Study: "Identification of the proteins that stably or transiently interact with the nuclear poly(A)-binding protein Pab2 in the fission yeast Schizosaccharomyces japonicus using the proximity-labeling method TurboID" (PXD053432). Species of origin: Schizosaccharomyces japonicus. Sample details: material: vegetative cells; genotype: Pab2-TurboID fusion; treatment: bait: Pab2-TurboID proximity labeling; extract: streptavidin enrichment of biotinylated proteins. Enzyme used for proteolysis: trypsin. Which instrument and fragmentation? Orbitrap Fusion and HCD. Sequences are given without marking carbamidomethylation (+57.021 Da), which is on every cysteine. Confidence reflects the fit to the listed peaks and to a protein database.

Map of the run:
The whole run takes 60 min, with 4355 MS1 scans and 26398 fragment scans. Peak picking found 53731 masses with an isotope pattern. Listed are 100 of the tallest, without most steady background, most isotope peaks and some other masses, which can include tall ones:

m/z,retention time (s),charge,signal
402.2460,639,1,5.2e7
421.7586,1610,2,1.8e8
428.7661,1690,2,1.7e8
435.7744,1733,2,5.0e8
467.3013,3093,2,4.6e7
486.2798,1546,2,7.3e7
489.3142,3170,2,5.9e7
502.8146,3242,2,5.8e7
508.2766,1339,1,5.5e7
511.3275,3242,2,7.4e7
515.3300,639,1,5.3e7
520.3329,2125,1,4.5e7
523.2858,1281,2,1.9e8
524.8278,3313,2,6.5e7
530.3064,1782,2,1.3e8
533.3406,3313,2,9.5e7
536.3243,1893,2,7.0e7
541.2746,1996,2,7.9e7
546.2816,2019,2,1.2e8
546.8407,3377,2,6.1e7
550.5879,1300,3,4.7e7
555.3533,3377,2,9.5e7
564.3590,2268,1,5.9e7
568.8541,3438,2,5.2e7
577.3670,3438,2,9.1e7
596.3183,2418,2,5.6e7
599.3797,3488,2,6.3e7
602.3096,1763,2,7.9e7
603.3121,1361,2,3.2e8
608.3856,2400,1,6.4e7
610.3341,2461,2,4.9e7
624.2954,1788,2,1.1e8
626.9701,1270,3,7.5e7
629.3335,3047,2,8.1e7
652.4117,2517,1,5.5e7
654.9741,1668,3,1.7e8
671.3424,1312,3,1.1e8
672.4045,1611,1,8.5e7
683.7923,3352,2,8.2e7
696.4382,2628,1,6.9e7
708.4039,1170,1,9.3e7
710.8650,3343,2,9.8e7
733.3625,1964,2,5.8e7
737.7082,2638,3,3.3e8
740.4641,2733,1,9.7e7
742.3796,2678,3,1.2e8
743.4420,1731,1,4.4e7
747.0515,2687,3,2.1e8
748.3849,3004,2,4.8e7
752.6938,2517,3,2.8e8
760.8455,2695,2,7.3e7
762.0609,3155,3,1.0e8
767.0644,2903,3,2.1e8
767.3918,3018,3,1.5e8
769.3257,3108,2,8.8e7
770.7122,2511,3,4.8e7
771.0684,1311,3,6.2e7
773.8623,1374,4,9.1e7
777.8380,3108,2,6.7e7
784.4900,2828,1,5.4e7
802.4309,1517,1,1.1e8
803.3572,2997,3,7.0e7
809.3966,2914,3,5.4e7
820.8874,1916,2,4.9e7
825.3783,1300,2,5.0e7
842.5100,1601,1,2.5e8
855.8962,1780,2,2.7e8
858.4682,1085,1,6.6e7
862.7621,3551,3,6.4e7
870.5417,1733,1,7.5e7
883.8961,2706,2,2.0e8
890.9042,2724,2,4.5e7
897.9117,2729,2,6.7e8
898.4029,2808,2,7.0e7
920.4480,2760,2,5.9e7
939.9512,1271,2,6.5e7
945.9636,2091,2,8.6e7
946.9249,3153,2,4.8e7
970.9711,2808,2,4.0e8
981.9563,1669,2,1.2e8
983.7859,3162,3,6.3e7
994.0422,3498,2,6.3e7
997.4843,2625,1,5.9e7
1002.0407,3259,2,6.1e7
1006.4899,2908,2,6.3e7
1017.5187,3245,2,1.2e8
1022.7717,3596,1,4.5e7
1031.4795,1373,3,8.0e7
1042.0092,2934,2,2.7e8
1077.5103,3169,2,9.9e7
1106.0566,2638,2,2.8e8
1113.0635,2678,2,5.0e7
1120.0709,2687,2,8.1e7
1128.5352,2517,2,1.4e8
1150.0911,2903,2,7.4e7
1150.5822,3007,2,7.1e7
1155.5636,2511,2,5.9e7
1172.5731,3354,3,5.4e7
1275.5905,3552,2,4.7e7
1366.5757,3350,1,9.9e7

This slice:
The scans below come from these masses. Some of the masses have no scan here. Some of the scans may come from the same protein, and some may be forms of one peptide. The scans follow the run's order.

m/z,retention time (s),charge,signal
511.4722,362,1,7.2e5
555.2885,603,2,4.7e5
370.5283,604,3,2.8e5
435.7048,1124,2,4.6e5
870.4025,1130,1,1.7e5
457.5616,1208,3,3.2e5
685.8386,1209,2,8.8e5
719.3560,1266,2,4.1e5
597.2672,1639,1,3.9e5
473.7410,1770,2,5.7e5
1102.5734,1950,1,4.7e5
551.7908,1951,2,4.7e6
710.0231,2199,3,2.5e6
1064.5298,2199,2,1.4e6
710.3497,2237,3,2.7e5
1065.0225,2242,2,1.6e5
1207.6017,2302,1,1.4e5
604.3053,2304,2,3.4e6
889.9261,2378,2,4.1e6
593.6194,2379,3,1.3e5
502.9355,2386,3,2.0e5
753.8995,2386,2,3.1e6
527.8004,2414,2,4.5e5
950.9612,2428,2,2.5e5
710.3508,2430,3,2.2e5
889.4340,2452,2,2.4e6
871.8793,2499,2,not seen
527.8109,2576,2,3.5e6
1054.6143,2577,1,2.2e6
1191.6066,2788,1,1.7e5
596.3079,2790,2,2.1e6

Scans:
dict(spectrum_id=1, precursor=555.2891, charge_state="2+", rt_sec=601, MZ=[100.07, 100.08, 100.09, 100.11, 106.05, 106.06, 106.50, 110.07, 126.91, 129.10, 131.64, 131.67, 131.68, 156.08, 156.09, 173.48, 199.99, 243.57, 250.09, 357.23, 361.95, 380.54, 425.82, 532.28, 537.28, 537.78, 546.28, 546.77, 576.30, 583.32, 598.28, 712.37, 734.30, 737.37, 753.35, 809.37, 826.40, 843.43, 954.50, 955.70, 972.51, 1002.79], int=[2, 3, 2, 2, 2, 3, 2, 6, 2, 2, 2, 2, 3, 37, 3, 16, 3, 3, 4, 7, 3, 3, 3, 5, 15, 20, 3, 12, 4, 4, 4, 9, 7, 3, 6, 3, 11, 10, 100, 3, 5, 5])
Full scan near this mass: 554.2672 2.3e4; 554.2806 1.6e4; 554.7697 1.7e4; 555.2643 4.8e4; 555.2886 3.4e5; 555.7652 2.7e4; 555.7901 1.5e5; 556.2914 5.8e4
Assigned peaks: {"y1": 156.08, "y6": 753.35, "b3": 357.23, "b5": 583.32, "b6": 712.37, "b7": 826.40, "b8": 954.50, "b7-17": 809.37, "precursor-18(2+)": 546.28, "precursor-17(2+)": 546.77, "int(PEENK)": 598.28, "immonium H": 110.07}
Candidate peptides:
#1 SLRPEENKH: confident
Source protein: Ketol-acid reductoisomerase, mitochondrial (ilv5, B6JVI5)

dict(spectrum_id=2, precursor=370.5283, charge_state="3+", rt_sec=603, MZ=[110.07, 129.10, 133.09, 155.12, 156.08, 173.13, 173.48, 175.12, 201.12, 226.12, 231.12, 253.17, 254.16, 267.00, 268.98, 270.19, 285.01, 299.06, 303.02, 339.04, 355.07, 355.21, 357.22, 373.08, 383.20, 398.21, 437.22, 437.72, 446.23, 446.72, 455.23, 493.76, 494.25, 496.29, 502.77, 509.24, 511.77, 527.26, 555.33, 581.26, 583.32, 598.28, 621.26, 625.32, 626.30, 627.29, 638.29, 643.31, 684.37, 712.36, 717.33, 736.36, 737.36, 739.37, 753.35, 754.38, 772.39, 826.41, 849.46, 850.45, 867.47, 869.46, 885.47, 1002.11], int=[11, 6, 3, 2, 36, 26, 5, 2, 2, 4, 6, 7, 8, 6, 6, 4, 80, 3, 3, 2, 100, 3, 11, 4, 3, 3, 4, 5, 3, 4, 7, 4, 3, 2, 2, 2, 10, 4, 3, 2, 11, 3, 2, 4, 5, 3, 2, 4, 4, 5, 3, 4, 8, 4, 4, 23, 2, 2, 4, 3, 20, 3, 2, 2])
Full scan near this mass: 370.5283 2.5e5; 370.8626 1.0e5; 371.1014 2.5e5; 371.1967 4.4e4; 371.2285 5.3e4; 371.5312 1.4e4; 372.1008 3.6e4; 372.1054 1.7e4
The same neutral mass as scan 1, in a different charge state and at about the same time. Shared peaks include scan 1's b3, b5, b6, b7, y1 and y6.
Assigned peaks: {"y1": 156.08, "y3": 398.21, "y4": 527.26, "y6": 753.35, "y7(2+)": 455.23, "y8(2+)": 511.77, "b2": 201.12, "b3": 357.22, "b5": 583.32, "b6": 712.36, "b7": 826.41, "y5-18": 638.29, "y7-18(2+)": 446.23, "y7-17(2+)": 446.72, "y8-18(2+)": 502.77, "a2": 173.13, "a5": 555.33, "a6": 684.37, "int(RPE)": 383.20, "int(LRPE)": 496.29, "int(PEENK)": 598.28, "immonium H": 110.07}
Candidate peptides:
#1 SLRPEENKH: confident
Source protein: Ketol-acid reductoisomerase, mitochondrial (ilv5, B6JVI5)

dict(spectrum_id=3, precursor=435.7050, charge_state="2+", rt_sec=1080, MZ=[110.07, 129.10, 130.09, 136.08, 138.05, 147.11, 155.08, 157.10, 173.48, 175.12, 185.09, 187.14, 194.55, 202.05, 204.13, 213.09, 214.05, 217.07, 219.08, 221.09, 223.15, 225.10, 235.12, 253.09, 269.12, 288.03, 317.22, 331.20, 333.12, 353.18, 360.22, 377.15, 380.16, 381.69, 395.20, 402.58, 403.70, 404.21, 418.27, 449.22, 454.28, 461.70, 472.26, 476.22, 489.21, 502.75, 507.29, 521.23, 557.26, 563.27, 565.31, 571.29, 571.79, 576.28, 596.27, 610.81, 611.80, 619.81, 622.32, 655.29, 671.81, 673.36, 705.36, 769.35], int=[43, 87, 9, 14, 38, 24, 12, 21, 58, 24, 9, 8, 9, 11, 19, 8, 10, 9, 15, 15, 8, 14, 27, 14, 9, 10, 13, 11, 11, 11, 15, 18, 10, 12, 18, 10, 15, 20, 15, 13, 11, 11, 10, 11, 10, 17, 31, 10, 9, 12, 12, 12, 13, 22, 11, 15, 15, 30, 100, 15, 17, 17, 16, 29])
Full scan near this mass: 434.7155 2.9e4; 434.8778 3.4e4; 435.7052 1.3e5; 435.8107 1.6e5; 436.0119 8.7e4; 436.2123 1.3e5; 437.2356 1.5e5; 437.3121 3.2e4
Assigned peaks: {"y1": 147.11, "y4": 360.22, "y5": 507.29, "y6": 622.32, "y7": 769.35, "y1-18": 129.10, "y1-17": 130.09, "y7-64": 705.36, "b2-64": 185.09, "a2": 221.09, "precursor-64(2+)": 403.70}
Candidate peptides:
#1 TM(+15.99)DFGGVK: confident
Source protein: Ketol-acid reductoisomerase, mitochondrial (ilv5, B6JVI5)

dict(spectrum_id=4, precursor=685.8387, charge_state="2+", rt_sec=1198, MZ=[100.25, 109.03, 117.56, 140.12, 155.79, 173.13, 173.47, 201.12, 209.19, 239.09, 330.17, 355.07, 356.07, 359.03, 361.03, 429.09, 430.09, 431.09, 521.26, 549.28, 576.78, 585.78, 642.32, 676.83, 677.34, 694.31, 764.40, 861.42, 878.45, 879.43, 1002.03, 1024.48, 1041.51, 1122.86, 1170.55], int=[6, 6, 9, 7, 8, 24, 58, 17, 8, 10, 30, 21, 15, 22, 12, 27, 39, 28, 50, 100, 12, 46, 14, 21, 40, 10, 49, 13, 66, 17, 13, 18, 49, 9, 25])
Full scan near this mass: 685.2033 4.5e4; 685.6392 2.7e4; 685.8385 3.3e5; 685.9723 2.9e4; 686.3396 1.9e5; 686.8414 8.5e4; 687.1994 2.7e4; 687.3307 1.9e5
Assigned peaks: {"y4": 549.28, "y6": 764.40, "y7": 878.45, "y8": 1041.51, "y8(2+)": 521.26, "y9": 1170.55, "y9(2+)": 585.78, "y10(2+)": 642.32, "b2": 201.12, "b3": 330.17, "y7-17": 861.42, "y8-17": 1024.48, "y9-18(2+)": 576.78, "a2": 173.13, "precursor-18(2+)": 676.83}
Candidate peptides:
#1 SLEYNSKPNYR: confident
Source protein: Ketol-acid reductoisomerase, mitochondrial (ilv5, B6JVI5)

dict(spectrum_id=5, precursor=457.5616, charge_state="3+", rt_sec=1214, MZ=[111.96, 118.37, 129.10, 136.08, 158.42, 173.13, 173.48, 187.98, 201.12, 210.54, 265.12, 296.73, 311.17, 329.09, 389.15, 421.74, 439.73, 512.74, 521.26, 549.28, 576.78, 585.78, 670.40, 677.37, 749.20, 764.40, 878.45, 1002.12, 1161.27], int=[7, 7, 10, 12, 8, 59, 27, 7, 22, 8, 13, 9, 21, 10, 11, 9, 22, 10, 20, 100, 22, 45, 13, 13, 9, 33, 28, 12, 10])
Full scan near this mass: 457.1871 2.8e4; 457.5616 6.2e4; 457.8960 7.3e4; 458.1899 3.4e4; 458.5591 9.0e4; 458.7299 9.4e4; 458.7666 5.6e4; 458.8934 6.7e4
Same neutral mass as scan 4, at another charge and at about the same time. Shared peaks include that scan's b2, y4, y6, y7, y8(2+) and y9(2+).
Assigned peaks: {"y4": 549.28, "y5": 677.37, "y6": 764.40, "y7": 878.45, "y7(2+)": 439.73, "y8(2+)": 521.26, "y9(2+)": 585.78, "b2": 201.12, "y8-17(2+)": 512.74, "y9-18(2+)": 576.78, "a2": 173.13, "immonium Y": 136.08}
Candidate peptides:
#1 SLEYNSKPNYR: confident
Source protein: Ketol-acid reductoisomerase, mitochondrial (ilv5, B6JVI5)

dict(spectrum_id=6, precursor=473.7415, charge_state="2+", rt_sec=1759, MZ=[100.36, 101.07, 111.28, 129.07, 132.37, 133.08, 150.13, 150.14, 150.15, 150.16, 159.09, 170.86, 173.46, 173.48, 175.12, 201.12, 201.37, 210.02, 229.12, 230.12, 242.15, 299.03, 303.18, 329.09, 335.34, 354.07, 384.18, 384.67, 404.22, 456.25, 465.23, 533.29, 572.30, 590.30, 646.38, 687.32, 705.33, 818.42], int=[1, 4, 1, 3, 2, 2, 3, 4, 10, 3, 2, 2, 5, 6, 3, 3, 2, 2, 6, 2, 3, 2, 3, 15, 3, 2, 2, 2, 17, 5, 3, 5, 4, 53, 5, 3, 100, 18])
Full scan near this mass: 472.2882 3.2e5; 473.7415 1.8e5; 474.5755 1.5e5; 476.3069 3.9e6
Assigned peaks: {"y1": 175.12, "y2": 303.18, "y3": 404.22, "y4": 590.30, "y5": 705.33, "y6": 818.42, "b2": 129.07, "b3": 242.15, "y4-18": 572.30, "y5-18": 687.32, "a2": 101.07, "int(ID-28)": 201.12, "int(ID)": 229.12, "immonium W": 159.09, "int(ID) 13C": 230.12}
Candidate peptides:
#1 GAIDWTQR: confident
Source protein: Ketol-acid reductoisomerase, mitochondrial (ilv5, B6JVI5)

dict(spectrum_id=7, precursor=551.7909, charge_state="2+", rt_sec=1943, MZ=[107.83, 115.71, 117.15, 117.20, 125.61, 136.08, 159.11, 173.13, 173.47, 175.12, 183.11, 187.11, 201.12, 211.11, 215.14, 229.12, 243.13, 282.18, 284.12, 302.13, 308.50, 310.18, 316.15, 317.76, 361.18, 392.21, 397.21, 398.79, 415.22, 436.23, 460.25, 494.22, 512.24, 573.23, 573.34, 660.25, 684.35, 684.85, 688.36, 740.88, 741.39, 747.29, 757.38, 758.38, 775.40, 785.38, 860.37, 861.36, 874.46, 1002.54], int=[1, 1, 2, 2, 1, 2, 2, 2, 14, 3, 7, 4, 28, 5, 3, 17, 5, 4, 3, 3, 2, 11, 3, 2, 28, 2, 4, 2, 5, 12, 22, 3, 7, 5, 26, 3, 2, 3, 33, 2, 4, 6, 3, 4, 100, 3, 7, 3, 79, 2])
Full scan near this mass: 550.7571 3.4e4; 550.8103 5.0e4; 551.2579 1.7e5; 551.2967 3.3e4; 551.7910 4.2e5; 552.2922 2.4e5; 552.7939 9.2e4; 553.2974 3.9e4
Assigned peaks: {"y1": 175.12, "y3": 361.18, "y4": 460.25, "y5": 573.34, "y6": 688.36, "y7": 775.40, "y8": 874.46, "b2": 229.12, "b4": 415.22, "y7-18": 757.38, "b2-18": 211.11, "b3-18": 310.18, "b4-18": 397.21, "b5-18": 512.24, "a2": 201.12, "int(VS-28)": 159.11, "int(VS)": 187.11, "int(VSD-18)": 284.12, "int(VSD)": 302.13, "int(SDL)": 316.15}
Candidate peptides:
#1 EVVSDLVGER: confident
Source protein: Ketol-acid reductoisomerase, mitochondrial (ilv5, B6JVI5)

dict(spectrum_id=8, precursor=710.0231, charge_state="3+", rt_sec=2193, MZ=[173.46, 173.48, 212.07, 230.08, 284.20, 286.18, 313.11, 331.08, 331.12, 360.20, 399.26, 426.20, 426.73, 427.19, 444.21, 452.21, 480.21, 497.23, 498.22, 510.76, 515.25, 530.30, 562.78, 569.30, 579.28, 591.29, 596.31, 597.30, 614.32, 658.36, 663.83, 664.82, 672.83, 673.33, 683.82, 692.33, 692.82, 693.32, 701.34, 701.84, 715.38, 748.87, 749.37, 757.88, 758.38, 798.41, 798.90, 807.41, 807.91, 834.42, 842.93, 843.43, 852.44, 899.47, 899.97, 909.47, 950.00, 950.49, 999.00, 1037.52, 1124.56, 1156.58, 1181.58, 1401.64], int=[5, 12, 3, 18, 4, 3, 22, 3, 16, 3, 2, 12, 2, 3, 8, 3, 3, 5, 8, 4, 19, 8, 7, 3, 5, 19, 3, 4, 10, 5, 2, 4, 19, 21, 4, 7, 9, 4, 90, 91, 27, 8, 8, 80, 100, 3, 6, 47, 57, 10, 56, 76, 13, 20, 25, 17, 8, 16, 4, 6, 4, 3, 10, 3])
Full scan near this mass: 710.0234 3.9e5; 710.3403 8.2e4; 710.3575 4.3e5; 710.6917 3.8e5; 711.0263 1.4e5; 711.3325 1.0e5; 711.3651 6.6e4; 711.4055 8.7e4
Assigned peaks: {"y3": 360.20, "y5": 530.30, "y6": 658.36, "y7": 715.38, "y8": 852.44, "y8(2+)": 426.73, "y9": 909.47, "y10": 1037.52, "y11": 1124.56, "y11(2+)": 562.78, "y12": 1181.58, "y12(2+)": 591.29, "y13(2+)": 672.83, "y14(2+)": 701.34, "y15(2+)": 757.88, "y16(2+)": 807.41, "y17(2+)": 842.93, "y18(2+)": 899.47, "y19(2+)": 950.00, "b2": 230.08, "b3": 331.12, "b4": 444.21, "b5": 515.25, "b6": 614.32, "y10-17(2+)": 510.76, "y13-18(2+)": 663.83, "y14-18(2+)": 692.33, "y14-17(2+)": 692.82, "y15-18(2+)": 748.87, "y16-18(2+)": 798.41, "y16-17(2+)": 798.90, "y17-17(2+)": 834.42, "y20-17(2+)": 999.00, "b2-18": 212.07, "b3-18": 313.11, "b4-18": 426.20, "b5-18": 497.23, "b5-17": 498.22, "b6-18": 596.31, "int(LAV)": 284.20, "int(TLA)": 286.18, "y13(2+) 13C": 673.33, "y14(2+) 13C": 701.84, "y15-18(2+) 13C": 749.37, "y15(2+) 13C": 758.38, "y16(2+) 13C": 807.91, "y17(2+) 13C": 843.43, "y18(2+) 13C": 899.97, "y19(2+) 13C": 950.49}
Candidate peptides:
#1 NDTLAVIGYGSQGHGQGLNAR: confident
Source protein: Ketol-acid reductoisomerase, mitochondrial (ilv5, B6JVI5)

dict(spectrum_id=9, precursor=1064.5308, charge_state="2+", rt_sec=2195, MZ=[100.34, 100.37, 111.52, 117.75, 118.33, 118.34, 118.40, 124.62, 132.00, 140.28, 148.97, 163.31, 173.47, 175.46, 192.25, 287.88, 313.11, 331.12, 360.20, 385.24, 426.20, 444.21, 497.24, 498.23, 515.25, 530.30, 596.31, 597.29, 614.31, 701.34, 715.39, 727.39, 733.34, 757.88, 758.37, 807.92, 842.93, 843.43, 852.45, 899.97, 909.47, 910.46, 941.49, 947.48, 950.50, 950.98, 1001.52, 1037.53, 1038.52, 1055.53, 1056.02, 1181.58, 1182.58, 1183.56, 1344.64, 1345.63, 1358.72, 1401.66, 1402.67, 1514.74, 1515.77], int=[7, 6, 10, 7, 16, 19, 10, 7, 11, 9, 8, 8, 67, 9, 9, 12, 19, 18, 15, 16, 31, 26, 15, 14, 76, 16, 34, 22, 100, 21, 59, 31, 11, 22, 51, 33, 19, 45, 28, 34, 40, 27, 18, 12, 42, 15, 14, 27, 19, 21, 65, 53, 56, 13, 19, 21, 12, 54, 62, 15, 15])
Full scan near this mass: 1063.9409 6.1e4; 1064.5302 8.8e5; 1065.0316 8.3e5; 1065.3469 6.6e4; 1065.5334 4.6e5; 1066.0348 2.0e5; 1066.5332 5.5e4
Same neutral mass as scan 8, in a different charge state and at about the same time. Recurring here: that scan's y7, y8, y9, y10, y12, y14(2+), y15(2+) and y17(2+).
Assigned peaks: {"y3": 360.20, "y5": 530.30, "y7": 715.39, "y8": 852.45, "y9": 909.47, "y10": 1037.53, "y12": 1181.58, "y13": 1344.64, "y14": 1401.66, "y14(2+)": 701.34, "y15": 1514.74, "y15(2+)": 757.88, "y17(2+)": 842.93, "b3": 331.12, "b4": 444.21, "b5": 515.25, "b6": 614.31, "b7": 727.39, "b9": 947.48, "y19-17(2+)": 941.49, "b3-18": 313.11, "b4-18": 426.20, "b5-18": 497.24, "b6-18": 596.31, "b6-17": 597.29, "precursor-18(2+)": 1055.53, "precursor-17(2+)": 1056.02, "int(TLAV)": 385.24, "y12 13C": 1182.58, "y13 13C": 1345.63, "y14 13C": 1402.67}
Candidate peptides:
#1 NDTLAVIGYGSQGHGQGLNAR: confident
Source protein: Ketol-acid reductoisomerase, mitochondrial (ilv5, B6JVI5)

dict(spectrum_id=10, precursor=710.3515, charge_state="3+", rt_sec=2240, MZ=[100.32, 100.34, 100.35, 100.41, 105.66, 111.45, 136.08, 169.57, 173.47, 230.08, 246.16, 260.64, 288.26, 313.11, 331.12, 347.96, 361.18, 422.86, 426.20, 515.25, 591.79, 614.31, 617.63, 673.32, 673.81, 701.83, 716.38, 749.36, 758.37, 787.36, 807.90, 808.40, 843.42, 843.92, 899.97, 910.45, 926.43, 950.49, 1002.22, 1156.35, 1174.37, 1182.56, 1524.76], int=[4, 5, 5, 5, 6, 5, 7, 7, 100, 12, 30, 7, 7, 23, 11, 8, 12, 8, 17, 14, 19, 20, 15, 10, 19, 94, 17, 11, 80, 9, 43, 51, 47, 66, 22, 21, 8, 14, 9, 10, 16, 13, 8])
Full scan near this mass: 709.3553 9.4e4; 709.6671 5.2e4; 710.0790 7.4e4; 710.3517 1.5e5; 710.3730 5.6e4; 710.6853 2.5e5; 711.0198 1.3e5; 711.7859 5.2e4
Compared with scan 8, the neutral mass is about 0.99 Da heavier. Recurring here: scan 8's b2, b3, b5 and b6. Shifted by that mass, divided by the ion's charge: that scan's y3 to 361.18, y7 to 716.38, y9 to 910.45, y12 to 1182.56, y12(2+) to 591.79.
Assigned peaks: {"y2": 246.16, "y3": 361.18, "y7": 716.38, "y9": 910.45, "y12": 1182.56, "y12(2+)": 591.79, "y13(2+)": 673.32, "y14(2+)": 701.83, "y15(2+)": 758.37, "y16(2+)": 807.90, "y17(2+)": 843.42, "y18(2+)": 899.97, "y19(2+)": 950.49, "b2": 230.08, "b3": 331.12, "b5": 515.25, "b6": 614.31, "y15-18(2+)": 749.36, "b3-18": 313.11, "b4-18": 426.20, "immonium Y": 136.08, "y16(2+) 13C": 808.40, "y17(2+) 13C": 843.92}
Candidate peptides:
#1 NDTLAVIGYGSQGHGQGLN(+0.98)AR: probable
Source protein: Ketol-acid reductoisomerase, mitochondrial (ilv5, B6JVI5)

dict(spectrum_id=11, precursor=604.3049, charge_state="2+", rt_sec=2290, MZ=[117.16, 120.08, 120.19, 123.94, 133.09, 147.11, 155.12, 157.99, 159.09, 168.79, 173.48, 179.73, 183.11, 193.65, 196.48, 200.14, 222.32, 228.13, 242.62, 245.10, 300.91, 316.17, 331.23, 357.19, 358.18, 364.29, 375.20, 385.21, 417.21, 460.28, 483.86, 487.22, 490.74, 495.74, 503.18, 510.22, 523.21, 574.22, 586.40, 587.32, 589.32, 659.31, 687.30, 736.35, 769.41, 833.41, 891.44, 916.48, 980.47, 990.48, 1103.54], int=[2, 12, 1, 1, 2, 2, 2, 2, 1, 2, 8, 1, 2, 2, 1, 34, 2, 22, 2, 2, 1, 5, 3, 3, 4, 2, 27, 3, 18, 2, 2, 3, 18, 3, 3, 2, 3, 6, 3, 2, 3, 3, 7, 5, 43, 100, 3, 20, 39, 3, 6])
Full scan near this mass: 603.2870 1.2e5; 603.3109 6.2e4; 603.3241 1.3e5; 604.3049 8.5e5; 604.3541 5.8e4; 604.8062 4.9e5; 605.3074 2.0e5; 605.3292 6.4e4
Assigned peaks: {"y1": 147.11, "y3": 331.23, "y4": 460.28, "y5": 589.32, "y6": 736.35, "y7": 833.41, "y7(2+)": 417.21, "y8": 980.47, "y8(2+)": 490.74, "b2": 228.13, "b3": 375.20, "y7-64": 769.41, "y7-64(2+)": 385.21, "y8-64": 916.48, "b3-18": 357.19, "b3-17": 358.18, "a2": 200.14, "int(PM(+15.99))": 245.10, "int(PM(+15.99)EE)": 503.18, "int(PM(+15.99)EEA)": 574.22, "int(PM(+15.99)EEAI)": 687.30, "immonium F": 120.08}
Candidate peptides:
#1 NLFPM(+15.99)EEAIK: confident
Source protein: Ketol-acid reductoisomerase, mitochondrial (ilv5, B6JVI5)

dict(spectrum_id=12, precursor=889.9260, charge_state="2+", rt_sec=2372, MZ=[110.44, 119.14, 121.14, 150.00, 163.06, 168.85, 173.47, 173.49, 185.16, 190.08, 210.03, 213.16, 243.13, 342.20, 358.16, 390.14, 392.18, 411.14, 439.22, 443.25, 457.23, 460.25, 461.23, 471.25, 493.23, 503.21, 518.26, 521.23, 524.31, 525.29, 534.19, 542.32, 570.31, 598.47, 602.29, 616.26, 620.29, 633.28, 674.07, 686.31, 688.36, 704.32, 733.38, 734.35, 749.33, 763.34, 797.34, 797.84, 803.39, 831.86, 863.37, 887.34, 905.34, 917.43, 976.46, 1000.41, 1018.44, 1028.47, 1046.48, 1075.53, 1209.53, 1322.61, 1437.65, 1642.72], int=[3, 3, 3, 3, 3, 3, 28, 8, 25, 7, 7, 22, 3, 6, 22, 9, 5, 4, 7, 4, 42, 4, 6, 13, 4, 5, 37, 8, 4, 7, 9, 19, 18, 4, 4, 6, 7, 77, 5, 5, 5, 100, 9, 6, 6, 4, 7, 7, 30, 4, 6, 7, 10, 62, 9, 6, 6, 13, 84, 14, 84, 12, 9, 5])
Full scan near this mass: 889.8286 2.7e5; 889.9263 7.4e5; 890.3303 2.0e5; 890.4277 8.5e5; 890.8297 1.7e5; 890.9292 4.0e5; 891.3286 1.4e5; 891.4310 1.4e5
Assigned peaks: {"y4": 461.23, "y5": 518.26, "y6": 633.28, "y7": 704.32, "y8": 803.39, "y9": 917.43, "y10": 1046.48, "y11": 1209.53, "y12": 1322.61, "y13": 1437.65, "b2": 213.16, "b3": 342.20, "b4": 457.23, "b5": 570.31, "b6": 733.38, "b8": 976.46, "b9": 1075.53, "y6-17": 616.26, "y7-18": 686.31, "y10-18": 1028.47, "b4-18": 439.22, "a2": 185.16, "a5": 542.32, "int(LE)": 243.13, "int(LED)": 358.16, "int(DLY)": 392.18, "int(LEDL)": 471.25, "int(EDLY)": 521.23}
Candidate peptides:
#1 VLEDLYENVAN(+0.98)GNEAK: confident
Source protein: Ketol-acid reductoisomerase, mitochondrial (ilv5, B6JVI5)

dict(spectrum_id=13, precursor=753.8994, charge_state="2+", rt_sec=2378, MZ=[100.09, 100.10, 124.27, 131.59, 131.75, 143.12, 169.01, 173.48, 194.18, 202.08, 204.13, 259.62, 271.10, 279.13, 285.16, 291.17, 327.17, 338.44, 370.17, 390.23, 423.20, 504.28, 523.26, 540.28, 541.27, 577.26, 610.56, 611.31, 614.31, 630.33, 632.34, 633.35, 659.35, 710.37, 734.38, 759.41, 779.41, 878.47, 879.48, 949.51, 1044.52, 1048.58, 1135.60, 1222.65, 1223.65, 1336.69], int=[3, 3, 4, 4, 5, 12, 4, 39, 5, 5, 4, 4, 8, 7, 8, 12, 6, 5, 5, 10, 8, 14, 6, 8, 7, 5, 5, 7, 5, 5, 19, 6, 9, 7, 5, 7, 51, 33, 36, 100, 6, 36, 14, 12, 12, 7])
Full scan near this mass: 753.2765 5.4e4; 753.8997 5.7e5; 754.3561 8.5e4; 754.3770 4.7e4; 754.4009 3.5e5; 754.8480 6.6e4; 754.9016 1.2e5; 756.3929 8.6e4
Assigned peaks: {"y2": 204.13, "y3": 291.17, "y4": 390.23, "y5": 504.28, "y6": 632.34, "y7": 779.41, "y8": 878.47, "y9": 949.51, "y10": 1048.58, "y11": 1135.60, "y12": 1222.65, "y13": 1336.69, "b3": 285.16, "b6-18": 540.28, "b6-17": 541.27, "b7-18": 611.31, "a2": 143.12, "int(NS)": 202.08, "y8 13C": 879.48, "y12 13C": 1223.65}
Candidate peptides:
#1 GINSSVAVFQNVSGK: confident
Source protein: Ketol-acid reductoisomerase, mitochondrial (ilv5, B6JVI5)

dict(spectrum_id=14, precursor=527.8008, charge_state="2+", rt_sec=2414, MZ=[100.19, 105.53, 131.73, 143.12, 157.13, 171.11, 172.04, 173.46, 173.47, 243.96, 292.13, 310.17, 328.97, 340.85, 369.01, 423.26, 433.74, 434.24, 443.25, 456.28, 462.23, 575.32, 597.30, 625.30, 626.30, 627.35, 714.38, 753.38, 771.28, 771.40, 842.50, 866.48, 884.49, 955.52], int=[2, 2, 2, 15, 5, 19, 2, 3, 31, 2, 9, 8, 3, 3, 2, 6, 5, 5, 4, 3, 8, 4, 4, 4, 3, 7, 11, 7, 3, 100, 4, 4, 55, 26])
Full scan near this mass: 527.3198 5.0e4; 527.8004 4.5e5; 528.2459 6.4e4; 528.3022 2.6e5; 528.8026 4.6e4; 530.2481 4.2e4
Assigned peaks: {"y2": 310.17, "y3": 423.26, "y5": 627.35, "y6": 714.38, "y7": 771.40, "y8": 884.49, "y9": 955.52, "b2": 171.11, "y8-18": 866.48, "y8-18(2+)": 433.74, "a2": 143.12, "int(SGF)": 292.13}
Candidate peptides:
#1 VAIGSGFIYK: confident
Source protein: Ketol-acid reductoisomerase, mitochondrial (ilv5, B6JVI5)

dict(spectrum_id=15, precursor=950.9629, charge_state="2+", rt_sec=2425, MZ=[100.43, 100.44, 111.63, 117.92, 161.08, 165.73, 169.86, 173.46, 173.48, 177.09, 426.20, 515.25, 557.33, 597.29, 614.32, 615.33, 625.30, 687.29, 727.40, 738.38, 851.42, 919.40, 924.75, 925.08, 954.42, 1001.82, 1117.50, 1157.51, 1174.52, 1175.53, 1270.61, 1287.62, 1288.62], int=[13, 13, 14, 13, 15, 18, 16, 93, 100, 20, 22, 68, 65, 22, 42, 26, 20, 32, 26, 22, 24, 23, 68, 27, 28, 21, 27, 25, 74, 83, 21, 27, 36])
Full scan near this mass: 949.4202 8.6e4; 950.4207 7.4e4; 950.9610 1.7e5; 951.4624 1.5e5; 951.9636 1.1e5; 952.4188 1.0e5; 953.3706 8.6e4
Against scan 9, this peptide measures about 227.14 Da lighter. Shared peaks include scan 9's b5, b6 and b7. Moved by the same mass: scan 9's y8 to 625.30 (y6 here), y13 to 1117.50 (y11 here), y14 to 1174.52 (y12 here), y15 to 1287.62 (y13 here).
Assigned peaks: {"y6": 625.30, "y11": 1117.50, "y12": 1174.52, "y13": 1287.62, "b5": 515.25, "b6": 614.32, "b7": 727.40, "y12-17": 1157.51, "b4-18": 426.20, "b6-17": 597.29, "y12 13C": 1175.53, "y13 13C": 1288.62}
Candidate peptides:
#1 NDTLAVIGYGSQGHGQGLN: probable
Source protein: Ketol-acid reductoisomerase, mitochondrial (ilv5, B6JVI5)

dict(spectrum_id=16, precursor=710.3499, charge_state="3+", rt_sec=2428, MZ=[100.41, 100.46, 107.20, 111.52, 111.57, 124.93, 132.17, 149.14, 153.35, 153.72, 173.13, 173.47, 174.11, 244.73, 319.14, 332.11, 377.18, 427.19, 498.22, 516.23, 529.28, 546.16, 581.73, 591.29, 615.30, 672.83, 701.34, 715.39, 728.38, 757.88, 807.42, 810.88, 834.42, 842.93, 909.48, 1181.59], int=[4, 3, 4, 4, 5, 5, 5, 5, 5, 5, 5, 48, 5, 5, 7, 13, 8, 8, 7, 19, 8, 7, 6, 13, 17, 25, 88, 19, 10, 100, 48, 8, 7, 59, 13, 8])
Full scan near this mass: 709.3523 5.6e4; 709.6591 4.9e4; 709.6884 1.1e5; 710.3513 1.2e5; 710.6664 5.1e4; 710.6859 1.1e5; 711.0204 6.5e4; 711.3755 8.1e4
Relative to scan 8, this peptide measures about 0.98 Da heavier. Recurring here: that scan's y9, y12, y12(2+), y13(2+), y14(2+), y15(2+), y16(2+) and y17(2+). Shifted by that mass: that scan's b3 to 332.11, b5 to 516.23, b6 to 615.30.
Assigned peaks: {"y7": 715.39, "y9": 909.48, "y12": 1181.59, "y12(2+)": 591.29, "y13(2+)": 672.83, "y14(2+)": 701.34, "y15(2+)": 757.88, "y16(2+)": 807.42, "y17(2+)": 842.93, "b3": 332.11, "b5": 516.23, "b6": 615.30, "b7": 728.38, "y17-17(2+)": 834.42, "b4-18": 427.19, "b5-18": 498.22}
Candidate peptides:
#1 N(+0.98)DTLAVIGYGSQGHGQGLNAR: probable
Source protein: Ketol-acid reductoisomerase, mitochondrial (ilv5, B6JVI5)

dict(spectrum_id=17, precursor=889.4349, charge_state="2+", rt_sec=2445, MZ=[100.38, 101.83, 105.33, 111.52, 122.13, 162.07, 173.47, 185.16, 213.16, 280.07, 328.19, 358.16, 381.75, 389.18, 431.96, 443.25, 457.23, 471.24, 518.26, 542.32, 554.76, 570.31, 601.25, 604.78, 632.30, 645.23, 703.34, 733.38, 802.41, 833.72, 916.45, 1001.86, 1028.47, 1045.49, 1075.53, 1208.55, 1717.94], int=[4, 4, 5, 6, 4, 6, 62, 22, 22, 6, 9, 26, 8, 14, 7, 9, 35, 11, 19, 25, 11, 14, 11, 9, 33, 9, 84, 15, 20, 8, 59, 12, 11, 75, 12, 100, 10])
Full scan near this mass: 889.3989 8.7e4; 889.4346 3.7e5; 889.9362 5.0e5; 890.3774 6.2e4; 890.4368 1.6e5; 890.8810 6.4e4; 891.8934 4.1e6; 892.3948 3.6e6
Against scan 12, this peptide measures about 0.98 Da lighter. Recurring here: that scan's b2, b4, b5, b6, b9 and y5. Shifted by that mass: scan 12's y6 to 632.30, y7 to 703.34, y8 to 802.41, y9 to 916.45, y10 to 1045.49.
Assigned peaks: {"y5": 518.26, "y6": 632.30, "y7": 703.34, "y8": 802.41, "y9": 916.45, "y10": 1045.49, "y11": 1208.55, "y11(2+)": 604.78, "b2": 213.16, "b4": 457.23, "b5": 570.31, "b6": 733.38, "b9": 1075.53, "y10-17": 1028.47, "a2": 185.16, "a5": 542.32, "int(LED)": 358.16, "int(LEDL)": 471.24}
Candidate peptides:
#1 VLEDLYENVANGNEAK: confident
Source protein: Ketol-acid reductoisomerase, mitochondrial (ilv5, B6JVI5)

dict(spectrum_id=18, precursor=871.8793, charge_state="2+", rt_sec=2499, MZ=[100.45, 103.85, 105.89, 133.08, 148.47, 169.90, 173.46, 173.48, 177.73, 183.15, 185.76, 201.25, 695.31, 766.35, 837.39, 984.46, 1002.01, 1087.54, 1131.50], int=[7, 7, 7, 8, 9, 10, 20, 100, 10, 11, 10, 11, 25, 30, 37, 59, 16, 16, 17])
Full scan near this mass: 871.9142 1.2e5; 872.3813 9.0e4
Assigned peaks: {"y6": 695.31, "y7": 766.35, "y8": 837.39, "y9": 984.46, "y10": 1131.50}
Candidate peptides:
#1 YGLDYM(+15.99)FAACSTTAR: probable
Source protein: Ketol-acid reductoisomerase, mitochondrial (ilv5, B6JVI5)

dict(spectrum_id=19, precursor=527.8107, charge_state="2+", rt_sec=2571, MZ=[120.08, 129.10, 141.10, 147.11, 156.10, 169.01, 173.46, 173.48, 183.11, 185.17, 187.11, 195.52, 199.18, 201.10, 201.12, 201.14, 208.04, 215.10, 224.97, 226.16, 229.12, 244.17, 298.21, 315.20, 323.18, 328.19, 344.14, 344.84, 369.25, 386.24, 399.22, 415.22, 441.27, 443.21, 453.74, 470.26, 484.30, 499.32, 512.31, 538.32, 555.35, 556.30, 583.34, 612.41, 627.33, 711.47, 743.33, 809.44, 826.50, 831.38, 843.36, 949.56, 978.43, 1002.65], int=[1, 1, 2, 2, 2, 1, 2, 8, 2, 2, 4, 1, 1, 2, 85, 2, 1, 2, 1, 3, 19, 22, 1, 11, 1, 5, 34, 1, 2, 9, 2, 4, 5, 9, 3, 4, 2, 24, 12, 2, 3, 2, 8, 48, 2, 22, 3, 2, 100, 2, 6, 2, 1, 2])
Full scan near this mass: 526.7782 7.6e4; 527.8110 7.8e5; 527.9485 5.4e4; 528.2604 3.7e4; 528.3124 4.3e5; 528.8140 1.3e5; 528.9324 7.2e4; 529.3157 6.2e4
Assigned peaks: {"y1": 147.11, "y2": 244.17, "y3": 315.20, "y4": 386.24, "y5": 499.32, "y6": 612.41, "y7": 711.47, "y8": 826.50, "b2": 229.12, "b3": 344.14, "b4": 443.21, "b5": 556.30, "y1-18": 129.10, "y2-18": 226.16, "a2": 201.12, "a4": 415.22, "int(DV-28)": 187.11, "int(DV)": 215.10, "int(ILA)": 298.21, "int(IDV)": 328.19, "int(ILAA)": 369.25, "int(IDVI)": 441.27}
Candidate peptides:
#1 DIDVILAAPK: confident
Source protein: Ketol-acid reductoisomerase, mitochondrial (ilv5, B6JVI5)

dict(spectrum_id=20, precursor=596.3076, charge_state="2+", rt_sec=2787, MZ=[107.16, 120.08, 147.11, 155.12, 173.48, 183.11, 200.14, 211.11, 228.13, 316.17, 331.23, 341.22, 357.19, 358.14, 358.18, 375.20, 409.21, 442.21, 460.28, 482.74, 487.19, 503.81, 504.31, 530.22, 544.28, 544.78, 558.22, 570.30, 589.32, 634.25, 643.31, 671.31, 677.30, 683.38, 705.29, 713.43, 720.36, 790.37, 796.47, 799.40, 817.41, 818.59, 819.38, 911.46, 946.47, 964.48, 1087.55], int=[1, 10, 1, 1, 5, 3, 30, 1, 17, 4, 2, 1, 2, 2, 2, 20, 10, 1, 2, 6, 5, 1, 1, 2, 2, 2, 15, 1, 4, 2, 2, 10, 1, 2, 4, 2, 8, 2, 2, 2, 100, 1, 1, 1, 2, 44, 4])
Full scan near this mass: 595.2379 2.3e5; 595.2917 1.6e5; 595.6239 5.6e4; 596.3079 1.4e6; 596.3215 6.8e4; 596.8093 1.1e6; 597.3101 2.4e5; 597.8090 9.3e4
Relative to scan 11, the neutral mass is about 15.99 Da lighter. Recurring here: that scan's b2, b3, y1, y3, y4 and y5. Shifted by that mass, divided by the ion's charge: that scan's y6 to 720.36, y7 to 817.41, y7(2+) to 409.21, y8 to 964.48, y8(2+) to 482.74.
Assigned peaks: {"y1": 147.11, "y3": 331.23, "y4": 460.28, "y5": 589.32, "y6": 720.36, "y7": 817.41, "y7(2+)": 409.21, "y8": 964.48, "y8(2+)": 482.74, "b2": 228.13, "b3": 375.20, "y7-18": 799.40, "y8-18": 946.47, "b2-17": 211.11, "b3-18": 357.19, "b3-17": 358.18, "a2": 200.14, "int(PME)": 358.14, "int(PMEE)": 487.19, "int(PMEEA)": 558.22, "int(PMEEAI)": 671.31, "immonium F": 120.08}
Candidate peptides:
#1 NLFPMEEAIK: confident
Source protein: Ketol-acid reductoisomerase, mitochondrial (ilv5, B6JVI5)

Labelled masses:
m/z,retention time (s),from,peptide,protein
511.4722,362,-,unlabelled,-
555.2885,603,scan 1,SLRPEENKH,ilv5
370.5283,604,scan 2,SLRPEENKH,ilv5
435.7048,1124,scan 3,TM(+15.99)DFGGVK,ilv5
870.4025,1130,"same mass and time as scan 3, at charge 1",TM(+15.99)DFGGVK,ilv5
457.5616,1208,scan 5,SLEYNSKPNYR,ilv5
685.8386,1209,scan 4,SLEYNSKPNYR,ilv5
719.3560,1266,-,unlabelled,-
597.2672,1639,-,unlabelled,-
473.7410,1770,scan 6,GAIDWTQR,ilv5
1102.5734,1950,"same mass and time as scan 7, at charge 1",EVVSDLVGER,ilv5
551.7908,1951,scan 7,EVVSDLVGER,ilv5
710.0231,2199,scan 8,NDTLAVIGYGSQGHGQGLNAR,ilv5
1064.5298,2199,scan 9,NDTLAVIGYGSQGHGQGLNAR,ilv5
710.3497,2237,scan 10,NDTLAVIGYGSQGHGQGLN(+0.98)AR,ilv5
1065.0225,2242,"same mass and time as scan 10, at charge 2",NDTLAVIGYGSQGHGQGLN(+0.98)AR,ilv5
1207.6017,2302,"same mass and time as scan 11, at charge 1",NLFPM(+15.99)EEAIK,ilv5
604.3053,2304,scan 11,NLFPM(+15.99)EEAIK,ilv5
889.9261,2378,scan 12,VLEDLYENVAN(+0.98)GNEAK,ilv5
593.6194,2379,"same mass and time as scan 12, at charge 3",VLEDLYENVAN(+0.98)GNEAK,ilv5
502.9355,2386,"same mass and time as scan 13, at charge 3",GINSSVAVFQNVSGK,ilv5
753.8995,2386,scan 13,GINSSVAVFQNVSGK,ilv5
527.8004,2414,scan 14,VAIGSGFIYK,ilv5
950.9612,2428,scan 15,NDTLAVIGYGSQGHGQGLN,ilv5
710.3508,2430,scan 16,N(+0.98)DTLAVIGYGSQGHGQGLNAR,ilv5
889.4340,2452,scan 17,VLEDLYENVANGNEAK,ilv5
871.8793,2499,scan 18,YGLDYM(+15.99)FAACSTTAR,ilv5
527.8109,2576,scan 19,DIDVILAAPK,ilv5
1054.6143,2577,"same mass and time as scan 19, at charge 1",DIDVILAAPK,ilv5
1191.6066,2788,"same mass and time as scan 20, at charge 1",NLFPMEEAIK,ilv5
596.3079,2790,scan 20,NLFPMEEAIK,ilv5

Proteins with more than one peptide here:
- Scans 1, 2, 3, 4, 5, 6, 7, 8, 9, 10, 11, 12, 13, 14, 15, 16, 17, 18, 19 and 20: 13 peptides of Ketol-acid reductoisomerase, mitochondrial (ilv5, B6JVI5). These scans cover residues 78-85, 105-125, 155-164, 216-225, 240-254, 264-273, 279-288, 335-349, 351-358, 366-381, 383-393 and 417-425 of its 425 residues.